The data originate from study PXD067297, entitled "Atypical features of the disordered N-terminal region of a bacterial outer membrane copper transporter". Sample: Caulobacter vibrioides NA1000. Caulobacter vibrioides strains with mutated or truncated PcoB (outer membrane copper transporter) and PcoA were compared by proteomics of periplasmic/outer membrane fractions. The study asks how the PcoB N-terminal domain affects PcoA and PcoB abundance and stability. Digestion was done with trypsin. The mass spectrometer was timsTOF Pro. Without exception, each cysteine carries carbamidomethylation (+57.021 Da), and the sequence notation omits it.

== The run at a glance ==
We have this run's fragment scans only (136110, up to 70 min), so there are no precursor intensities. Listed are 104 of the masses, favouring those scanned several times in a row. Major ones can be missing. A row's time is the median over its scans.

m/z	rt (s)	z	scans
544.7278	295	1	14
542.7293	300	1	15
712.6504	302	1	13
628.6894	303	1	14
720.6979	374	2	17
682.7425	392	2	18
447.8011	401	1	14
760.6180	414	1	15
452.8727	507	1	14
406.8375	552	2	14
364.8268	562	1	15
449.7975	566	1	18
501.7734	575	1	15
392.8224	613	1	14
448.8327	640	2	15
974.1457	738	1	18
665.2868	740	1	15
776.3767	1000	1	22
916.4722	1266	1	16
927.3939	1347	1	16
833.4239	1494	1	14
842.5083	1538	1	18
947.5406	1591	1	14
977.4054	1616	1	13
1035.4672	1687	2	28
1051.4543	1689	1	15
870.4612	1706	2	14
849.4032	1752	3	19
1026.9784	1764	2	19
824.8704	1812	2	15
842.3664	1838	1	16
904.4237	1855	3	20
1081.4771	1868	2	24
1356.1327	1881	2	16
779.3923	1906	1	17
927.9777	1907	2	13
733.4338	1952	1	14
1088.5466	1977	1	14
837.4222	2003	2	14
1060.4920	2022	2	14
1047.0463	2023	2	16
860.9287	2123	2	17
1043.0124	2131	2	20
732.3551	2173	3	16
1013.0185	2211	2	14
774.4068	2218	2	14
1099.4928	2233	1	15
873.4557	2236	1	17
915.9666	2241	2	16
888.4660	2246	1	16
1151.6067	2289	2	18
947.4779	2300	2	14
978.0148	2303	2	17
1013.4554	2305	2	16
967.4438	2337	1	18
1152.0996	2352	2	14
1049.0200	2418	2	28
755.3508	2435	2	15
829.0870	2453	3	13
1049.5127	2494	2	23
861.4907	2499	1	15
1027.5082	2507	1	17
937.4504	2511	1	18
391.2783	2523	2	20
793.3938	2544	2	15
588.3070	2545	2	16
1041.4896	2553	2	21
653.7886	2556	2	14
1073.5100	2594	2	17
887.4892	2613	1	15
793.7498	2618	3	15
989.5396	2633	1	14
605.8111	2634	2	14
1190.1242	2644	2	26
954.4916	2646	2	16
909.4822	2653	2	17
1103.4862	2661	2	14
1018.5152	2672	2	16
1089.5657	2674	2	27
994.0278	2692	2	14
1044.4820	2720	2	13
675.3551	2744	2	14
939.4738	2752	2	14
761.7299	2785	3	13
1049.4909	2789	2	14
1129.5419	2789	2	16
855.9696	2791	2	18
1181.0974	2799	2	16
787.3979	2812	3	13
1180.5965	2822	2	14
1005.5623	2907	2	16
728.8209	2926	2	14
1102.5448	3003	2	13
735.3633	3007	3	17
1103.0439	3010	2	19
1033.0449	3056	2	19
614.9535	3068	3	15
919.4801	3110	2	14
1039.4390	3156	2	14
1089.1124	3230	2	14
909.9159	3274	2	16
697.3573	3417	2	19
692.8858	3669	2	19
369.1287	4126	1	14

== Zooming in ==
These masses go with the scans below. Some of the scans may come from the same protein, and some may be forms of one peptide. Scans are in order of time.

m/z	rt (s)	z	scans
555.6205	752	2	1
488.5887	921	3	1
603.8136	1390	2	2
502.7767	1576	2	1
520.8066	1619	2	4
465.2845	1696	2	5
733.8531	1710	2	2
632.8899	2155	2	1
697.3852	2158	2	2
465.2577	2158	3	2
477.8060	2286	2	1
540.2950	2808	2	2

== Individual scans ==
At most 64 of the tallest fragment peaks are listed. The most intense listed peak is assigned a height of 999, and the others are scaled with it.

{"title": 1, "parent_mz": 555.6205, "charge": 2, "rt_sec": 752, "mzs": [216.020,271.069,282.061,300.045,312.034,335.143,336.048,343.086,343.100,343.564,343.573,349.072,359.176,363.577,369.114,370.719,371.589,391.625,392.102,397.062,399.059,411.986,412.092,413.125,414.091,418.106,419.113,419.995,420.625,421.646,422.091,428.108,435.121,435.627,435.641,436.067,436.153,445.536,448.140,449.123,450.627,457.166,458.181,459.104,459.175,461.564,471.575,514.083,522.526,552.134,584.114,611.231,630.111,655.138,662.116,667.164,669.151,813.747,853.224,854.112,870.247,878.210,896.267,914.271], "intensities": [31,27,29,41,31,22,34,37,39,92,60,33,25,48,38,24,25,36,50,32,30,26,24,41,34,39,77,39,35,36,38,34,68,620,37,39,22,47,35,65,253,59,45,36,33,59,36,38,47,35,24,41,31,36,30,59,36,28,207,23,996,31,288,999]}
Best hit: not identified

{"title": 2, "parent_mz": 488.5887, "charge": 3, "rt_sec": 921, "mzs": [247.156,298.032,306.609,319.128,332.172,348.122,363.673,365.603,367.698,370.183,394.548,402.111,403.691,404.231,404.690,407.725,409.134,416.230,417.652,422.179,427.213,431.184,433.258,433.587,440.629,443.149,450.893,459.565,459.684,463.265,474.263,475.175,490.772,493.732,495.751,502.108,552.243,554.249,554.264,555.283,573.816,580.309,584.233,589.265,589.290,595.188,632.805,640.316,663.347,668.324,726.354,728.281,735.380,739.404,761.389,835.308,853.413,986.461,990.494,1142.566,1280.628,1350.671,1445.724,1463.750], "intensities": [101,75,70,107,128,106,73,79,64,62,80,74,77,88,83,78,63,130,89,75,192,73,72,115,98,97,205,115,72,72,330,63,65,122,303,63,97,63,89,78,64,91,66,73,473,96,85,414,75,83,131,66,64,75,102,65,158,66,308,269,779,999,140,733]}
Best hit: LAHRPYHDALDR
Match probability: 99%
Source protein: N-formylglutamate deformylase (CCNA_00780, A0A0H3C4L3)
Marked peaks: {"474.263": "y4+", "589.290": "y5+", "726.354": "y6+", "363.673": "y6++", "986.461": "y8+", "493.732": "y8++", "1142.566": "y9+", "640.316": "y10++", "427.213": "y10+++", "1350.671": "y11+", "450.893": "y11+++", "990.494": "b8+", "495.751": "b8++", "1463.750": "p+"}

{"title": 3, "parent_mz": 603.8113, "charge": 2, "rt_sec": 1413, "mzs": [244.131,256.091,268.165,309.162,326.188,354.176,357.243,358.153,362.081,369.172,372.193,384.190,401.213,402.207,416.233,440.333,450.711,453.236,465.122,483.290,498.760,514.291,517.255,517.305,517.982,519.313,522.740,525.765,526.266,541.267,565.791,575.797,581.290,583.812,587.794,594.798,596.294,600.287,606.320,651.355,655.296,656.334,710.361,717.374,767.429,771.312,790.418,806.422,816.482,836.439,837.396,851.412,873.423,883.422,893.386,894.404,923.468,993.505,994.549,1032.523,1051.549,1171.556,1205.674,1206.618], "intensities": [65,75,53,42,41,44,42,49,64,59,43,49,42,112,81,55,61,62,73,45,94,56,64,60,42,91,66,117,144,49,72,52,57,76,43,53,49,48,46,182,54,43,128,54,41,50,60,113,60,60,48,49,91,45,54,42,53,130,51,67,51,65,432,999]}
Best hit: GVGADGVHLPER
Match probability: 99%
Source protein: Thiamine monophosphate synthase TenI (CCNA_03862, A0A0H3CDD5)
Marked peaks: {"401.213": "y3+", "514.291": "y4+", "651.355": "y5+", "993.505": "y9+", "525.765": "y10++", "806.422": "b9+", "1032.523": "b11+", "384.190": "y3-NH3+", "790.418": "y7-NH3+", "453.236": "y8-NH3++", "517.255": "y10-NH3++", "594.798": "p-H2O++", "1206.618": "p+", "526.266": "y10++ M+1"}

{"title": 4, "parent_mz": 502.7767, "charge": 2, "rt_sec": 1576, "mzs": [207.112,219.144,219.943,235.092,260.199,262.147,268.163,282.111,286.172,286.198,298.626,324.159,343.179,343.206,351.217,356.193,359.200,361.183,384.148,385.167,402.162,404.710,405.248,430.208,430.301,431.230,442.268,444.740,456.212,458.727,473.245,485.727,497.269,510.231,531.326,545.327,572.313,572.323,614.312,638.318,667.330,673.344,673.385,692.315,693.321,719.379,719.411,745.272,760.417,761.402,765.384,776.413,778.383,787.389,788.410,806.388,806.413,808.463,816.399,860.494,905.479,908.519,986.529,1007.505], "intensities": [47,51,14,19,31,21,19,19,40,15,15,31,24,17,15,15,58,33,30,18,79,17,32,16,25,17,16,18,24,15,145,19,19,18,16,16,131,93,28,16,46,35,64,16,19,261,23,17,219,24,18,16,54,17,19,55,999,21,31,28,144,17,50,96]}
Best hit: VVSFVNPSR
Match probability: 99%
Source protein: Hydroxymethylglutaryl-CoA lyase (CCNA_00500, A0A0H3C5J6)
Marked peaks: {"262.147": "y2+", "359.200": "y3+", "473.245": "y4+", "572.313": "y5+", "719.379": "y6+", "806.413": "y7+", "905.479": "y8+", "286.172": "b3+", "456.212": "y4-NH3+", "788.410": "y7-H2O+", "268.163": "b3-H2O+", "361.183": "FVN internal"}

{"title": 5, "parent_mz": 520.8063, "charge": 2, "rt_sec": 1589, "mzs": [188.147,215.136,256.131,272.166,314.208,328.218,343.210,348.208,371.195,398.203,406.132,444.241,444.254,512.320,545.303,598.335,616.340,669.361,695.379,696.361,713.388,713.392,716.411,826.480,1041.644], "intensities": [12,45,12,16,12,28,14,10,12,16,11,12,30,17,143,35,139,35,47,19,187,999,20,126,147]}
Best hit: TILAHALSSK
Match probability: 60%
Source protein: Uncharacterized protein (CC_3437, Q9A2W9), if the peptide is right
Marked peaks: {"713.392": "y7+", "826.480": "y8+", "215.136": "b2+", "328.218": "b3+", "695.379": "y7-H2O+", "696.361": "y7-NH3+"}

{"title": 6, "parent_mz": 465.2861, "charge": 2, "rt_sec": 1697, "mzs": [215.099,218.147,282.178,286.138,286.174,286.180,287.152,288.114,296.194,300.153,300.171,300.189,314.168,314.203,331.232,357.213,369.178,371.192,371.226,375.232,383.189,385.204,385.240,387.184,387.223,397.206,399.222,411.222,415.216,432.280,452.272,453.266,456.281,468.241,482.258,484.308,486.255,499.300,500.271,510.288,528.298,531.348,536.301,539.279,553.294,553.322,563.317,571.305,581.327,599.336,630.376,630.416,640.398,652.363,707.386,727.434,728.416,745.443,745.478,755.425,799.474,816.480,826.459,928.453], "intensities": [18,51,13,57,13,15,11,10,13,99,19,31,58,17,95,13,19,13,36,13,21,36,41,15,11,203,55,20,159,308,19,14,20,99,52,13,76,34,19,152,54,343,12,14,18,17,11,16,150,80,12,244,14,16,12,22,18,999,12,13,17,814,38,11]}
Best hit: LADVVTIAK
Match probability: 99%
Source protein: Thioredoxin (CCNA_03653, A0A0H3CDN9)
Marked peaks: {"218.147": "y2+", "331.232": "y3+", "432.280": "y4+", "531.348": "y5+", "630.416": "y6+", "745.443": "y7+", "816.480": "y8+", "300.153": "b3+", "399.222": "b4+", "599.336": "b6+", "314.203": "y3-NH3+", "727.434": "y7-H2O+", "728.416": "y7-NH3+", "581.327": "b6-H2O+", "371.226": "a4+", "456.281": "p-H2O++", "215.099": "DV internal", "282.178": "VVT-H2O internal", "286.138": "ADV internal", "286.174": "TIA internal", "300.189": "VVT internal", "314.168": "DVV internal", "385.204": "ADVV internal", "385.240": "VTIA internal", "415.216": "DVVT internal"}

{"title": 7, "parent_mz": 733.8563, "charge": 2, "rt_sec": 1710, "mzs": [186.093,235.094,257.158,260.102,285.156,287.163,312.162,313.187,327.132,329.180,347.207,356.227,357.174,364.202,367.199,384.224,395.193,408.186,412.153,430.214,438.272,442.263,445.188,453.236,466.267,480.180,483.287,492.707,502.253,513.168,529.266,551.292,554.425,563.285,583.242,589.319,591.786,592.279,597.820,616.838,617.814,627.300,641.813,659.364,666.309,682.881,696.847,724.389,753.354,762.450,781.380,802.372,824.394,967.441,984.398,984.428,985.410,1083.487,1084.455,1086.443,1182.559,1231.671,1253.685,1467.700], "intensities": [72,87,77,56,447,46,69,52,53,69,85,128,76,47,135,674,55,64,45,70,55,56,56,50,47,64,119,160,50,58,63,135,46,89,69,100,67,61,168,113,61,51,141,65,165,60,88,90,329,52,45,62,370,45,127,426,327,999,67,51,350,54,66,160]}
Best hit: ANVVVCASDGFATR
Match probability: 99%
Source protein: Hydroxymethylglutaryl-CoA lyase (CCNA_00500, A0A0H3C5J6)
Marked peaks: {"347.207": "y3+", "551.292": "y5+", "666.309": "y6+", "753.354": "y7+", "824.394": "y8+", "984.428": "y9+", "492.707": "y9++", "1083.487": "y10+", "1182.559": "y11+", "591.786": "y11++", "285.156": "b3+", "384.224": "b4+", "483.287": "b5+", "367.199": "b4-NH3+", "466.267": "b5-NH3+", "257.158": "a3+", "356.227": "a4+", "313.187": "NVV internal", "430.214": "VVCA internal"}

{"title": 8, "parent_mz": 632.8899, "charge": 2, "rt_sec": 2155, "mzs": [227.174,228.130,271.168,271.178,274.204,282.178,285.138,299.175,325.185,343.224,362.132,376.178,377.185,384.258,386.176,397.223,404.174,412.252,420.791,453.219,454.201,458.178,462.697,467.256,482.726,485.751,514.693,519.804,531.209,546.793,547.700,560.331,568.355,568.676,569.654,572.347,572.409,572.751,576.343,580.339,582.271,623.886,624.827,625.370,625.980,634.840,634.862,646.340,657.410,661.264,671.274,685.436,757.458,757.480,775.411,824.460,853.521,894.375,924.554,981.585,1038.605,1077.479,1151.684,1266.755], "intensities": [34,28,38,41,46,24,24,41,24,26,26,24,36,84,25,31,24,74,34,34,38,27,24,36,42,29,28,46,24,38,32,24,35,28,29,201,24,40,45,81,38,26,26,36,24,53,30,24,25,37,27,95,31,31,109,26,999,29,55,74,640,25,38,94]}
Best hit: IIGGAPALGAAVVR
Match probability: 99%
Source protein: N-formylglutamate deformylase (CCNA_00780, A0A0H3C4L3)
Marked peaks: {"572.347": "y6+", "685.436": "y7+", "343.224": "y7++", "853.521": "y9+", "924.554": "y10+", "981.585": "y11+", "1038.605": "y12+", "519.804": "y12++", "1151.684": "y13+", "576.343": "y13++", "227.174": "b2+", "412.252": "b5+", "580.339": "b7+", "384.258": "a5+", "623.886": "p-H2O++", "282.178": "PAL internal"}

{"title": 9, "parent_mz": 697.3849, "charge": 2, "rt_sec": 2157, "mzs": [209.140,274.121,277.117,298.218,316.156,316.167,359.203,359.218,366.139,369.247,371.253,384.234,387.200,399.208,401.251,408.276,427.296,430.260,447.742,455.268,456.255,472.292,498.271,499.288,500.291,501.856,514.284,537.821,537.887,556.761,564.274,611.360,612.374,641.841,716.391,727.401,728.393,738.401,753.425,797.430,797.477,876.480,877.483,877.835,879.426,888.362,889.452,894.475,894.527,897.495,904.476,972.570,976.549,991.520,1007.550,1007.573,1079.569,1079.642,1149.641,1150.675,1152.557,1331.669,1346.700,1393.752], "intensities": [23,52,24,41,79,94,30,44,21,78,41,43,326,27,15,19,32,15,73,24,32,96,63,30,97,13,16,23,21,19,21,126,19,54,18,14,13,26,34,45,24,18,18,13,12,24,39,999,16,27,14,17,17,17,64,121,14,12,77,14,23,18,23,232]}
Best hit: IMAALPADLVHSR
Match probability: 99%
Source protein: Hydroxymethylglutaryl-CoA lyase (CCNA_00500, A0A0H3C5J6)
Marked peaks: {"399.208": "y3+", "498.271": "y4+", "611.360": "y5+", "797.430": "y7+", "894.475": "y8+", "447.742": "y8++", "1007.573": "y9+", "1149.641": "y11+", "316.167": "b3+", "387.200": "b4+", "500.291": "b5+", "876.480": "y8-H2O+", "472.292": "a5+", "1393.752": "p+", "274.121": "MAA internal", "877.483": "y8-H2O+ M+1"}

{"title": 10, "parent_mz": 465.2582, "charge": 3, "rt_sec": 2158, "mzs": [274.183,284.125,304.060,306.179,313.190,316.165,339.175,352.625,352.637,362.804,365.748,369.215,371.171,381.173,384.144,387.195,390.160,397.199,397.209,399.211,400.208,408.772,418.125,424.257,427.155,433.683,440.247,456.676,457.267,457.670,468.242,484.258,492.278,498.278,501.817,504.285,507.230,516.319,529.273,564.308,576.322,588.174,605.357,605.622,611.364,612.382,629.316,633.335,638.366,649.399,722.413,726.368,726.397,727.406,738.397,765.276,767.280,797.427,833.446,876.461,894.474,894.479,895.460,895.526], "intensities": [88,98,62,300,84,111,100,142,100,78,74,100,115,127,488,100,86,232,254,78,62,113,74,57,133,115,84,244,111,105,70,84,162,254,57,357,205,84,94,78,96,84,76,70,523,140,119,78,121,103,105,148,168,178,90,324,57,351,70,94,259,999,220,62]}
The same neutral mass as scan 9, in a different charge state and at about the same time. The peaks in common include scan 9's b3+, y3+, y4+, y5+, y7+ and y8+.
Best hit: IMAALPADLVHSR
Match probability: 99%
Source protein: Hydroxymethylglutaryl-CoA lyase (CCNA_00500, A0A0H3C5J6)
Marked peaks: {"399.211": "y3+", "498.278": "y4+", "611.364": "y5+", "726.397": "y6+", "797.427": "y7+", "894.479": "y8+", "504.285": "y9++", "316.165": "b3+", "876.461": "y8-H2O+", "284.125": "PAD internal", "397.209": "LPAD internal", "633.335": "PADLVH internal"}

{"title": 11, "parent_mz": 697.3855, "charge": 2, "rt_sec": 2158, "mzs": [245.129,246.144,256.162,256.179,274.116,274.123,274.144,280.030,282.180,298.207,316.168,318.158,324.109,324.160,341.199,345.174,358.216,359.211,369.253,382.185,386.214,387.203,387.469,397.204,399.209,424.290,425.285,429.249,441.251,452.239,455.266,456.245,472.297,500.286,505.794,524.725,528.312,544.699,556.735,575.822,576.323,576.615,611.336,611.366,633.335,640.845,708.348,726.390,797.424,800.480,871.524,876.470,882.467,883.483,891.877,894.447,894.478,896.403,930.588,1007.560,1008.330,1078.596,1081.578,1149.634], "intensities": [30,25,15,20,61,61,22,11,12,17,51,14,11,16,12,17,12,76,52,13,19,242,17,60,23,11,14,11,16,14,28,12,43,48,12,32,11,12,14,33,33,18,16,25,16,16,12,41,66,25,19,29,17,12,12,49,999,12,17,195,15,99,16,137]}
The same precursor as scan 9 and at about the same time. Recurring here: scan 9's b4+, b5+, y3+, y5+, y7+, y8+, y9+ and y11+.
Best hit: IMAALPADLVHSR
Match probability: 99%
Source protein: Hydroxymethylglutaryl-CoA lyase (CCNA_00500, A0A0H3C5J6)
Marked peaks: {"399.209": "y3+", "611.366": "y5+", "726.390": "y6+", "797.424": "y7+", "894.478": "y8+", "1007.560": "y9+", "1078.596": "y10+", "1149.634": "y11+", "640.845": "y12++", "245.129": "b2+", "316.168": "b3+", "387.203": "b4+", "500.286": "b5+", "382.185": "y3-NH3+", "876.470": "y8-H2O+", "359.211": "a4+", "472.297": "a5+", "274.123": "MAA internal", "282.180": "ALP internal", "397.204": "LPAD internal", "633.335": "PADLVH internal"}

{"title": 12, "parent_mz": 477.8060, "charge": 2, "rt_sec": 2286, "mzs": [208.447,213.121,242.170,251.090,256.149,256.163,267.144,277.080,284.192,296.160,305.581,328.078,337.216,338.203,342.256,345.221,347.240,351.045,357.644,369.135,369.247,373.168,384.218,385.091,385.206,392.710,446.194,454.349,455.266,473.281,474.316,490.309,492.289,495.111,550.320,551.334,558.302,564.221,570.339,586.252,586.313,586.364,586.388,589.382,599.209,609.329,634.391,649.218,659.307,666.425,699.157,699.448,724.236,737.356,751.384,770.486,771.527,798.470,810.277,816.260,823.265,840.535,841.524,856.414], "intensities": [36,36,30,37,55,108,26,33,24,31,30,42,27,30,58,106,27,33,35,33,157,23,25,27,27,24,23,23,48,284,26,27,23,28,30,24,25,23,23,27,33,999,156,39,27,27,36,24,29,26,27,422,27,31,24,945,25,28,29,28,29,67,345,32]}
Best hit: LAALIQIGR
Match probability: 99%
Source protein: Hydroxymethylglutaryl-CoA lyase (CCNA_00500, A0A0H3C5J6)
Marked peaks: {"345.221": "y3+", "473.281": "y4+", "586.364": "y5+", "699.448": "y6+", "770.486": "y7+", "841.524": "y8+", "256.163": "b3+", "369.247": "b4+"}

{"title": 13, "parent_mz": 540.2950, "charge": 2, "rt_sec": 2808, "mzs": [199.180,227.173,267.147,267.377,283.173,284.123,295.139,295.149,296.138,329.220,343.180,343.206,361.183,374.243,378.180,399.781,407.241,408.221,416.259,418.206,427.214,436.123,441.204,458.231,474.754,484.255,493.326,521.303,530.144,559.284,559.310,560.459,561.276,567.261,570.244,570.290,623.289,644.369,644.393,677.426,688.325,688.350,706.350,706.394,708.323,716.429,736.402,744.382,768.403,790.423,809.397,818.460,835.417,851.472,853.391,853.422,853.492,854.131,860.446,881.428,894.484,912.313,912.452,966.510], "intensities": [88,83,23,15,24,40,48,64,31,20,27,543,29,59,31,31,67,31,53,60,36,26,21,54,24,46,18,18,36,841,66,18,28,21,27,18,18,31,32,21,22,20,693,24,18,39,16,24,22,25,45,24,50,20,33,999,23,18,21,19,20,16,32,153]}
Best hit: LLFFTDPAR
Match probability: 99%
Source protein: Thiamine monophosphate synthase TenI (CCNA_03862, A0A0H3CDD5)
Marked peaks: {"343.206": "y3+", "458.231": "y4+", "559.284": "y5+", "706.350": "y6+", "853.422": "y7+", "427.214": "y7++", "966.510": "y8+", "227.173": "b2+", "374.243": "b3+", "521.303": "b4+", "441.204": "y4-NH3+", "688.350": "y6-H2O+", "835.417": "y7-H2O+", "418.206": "y7-H2O++", "474.754": "y8-H2O++", "199.180": "a2+", "284.123": "DPA internal"}

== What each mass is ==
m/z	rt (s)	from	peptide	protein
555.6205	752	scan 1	unassigned	-
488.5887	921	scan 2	LAHRPYHDALDR	N-formylglutamate deformylase (A0A0H3C4L3)
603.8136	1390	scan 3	GVGADGVHLPER	Thiamine monophosphate synthase TenI (A0A0H3CDD5)
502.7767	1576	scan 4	VVSFVNPSR	Hydroxymethylglutaryl-CoA lyase (A0A0H3C5J6)
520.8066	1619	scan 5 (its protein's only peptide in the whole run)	TILAHALSSK (uncertain)	Uncharacterized protein (Q9A2W9), if the peptide is right (rests on one peptide)
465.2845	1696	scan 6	LADVVTIAK	Thioredoxin (A0A0H3CDN9)
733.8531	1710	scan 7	ANVVVCASDGFATR	Hydroxymethylglutaryl-CoA lyase (A0A0H3C5J6)
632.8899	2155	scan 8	IIGGAPALGAAVVR	N-formylglutamate deformylase (A0A0H3C4L3)
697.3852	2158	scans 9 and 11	IMAALPADLVHSR	Hydroxymethylglutaryl-CoA lyase (A0A0H3C5J6)
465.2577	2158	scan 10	IMAALPADLVHSR	Hydroxymethylglutaryl-CoA lyase (A0A0H3C5J6)
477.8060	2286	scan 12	LAALIQIGR	Hydroxymethylglutaryl-CoA lyase (A0A0H3C5J6)
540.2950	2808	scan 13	LLFFTDPAR	Thiamine monophosphate synthase TenI (A0A0H3CDD5)

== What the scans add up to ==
- Scans 2 and 8: 2 peptides of N-formylglutamate deformylase (CCNA_00780, A0A0H3C4L3). These scans cover residues 78-91 and 161-172 of its 308 residues.
- Scans 3 and 13: 2 peptides of Thiamine monophosphate synthase TenI (CCNA_03862, A0A0H3CDD5). These scans cover residues 30-38 and 94-105 of its 206 residues.
- Scans 4, 7, 9, 10, 11 and 12: 4 peptides of Hydroxymethylglutaryl-CoA lyase (CCNA_00500, A0A0H3C5J6). These scans cover residues 45-53, 63-75, 96-109 and 269-277 of its 299 residues.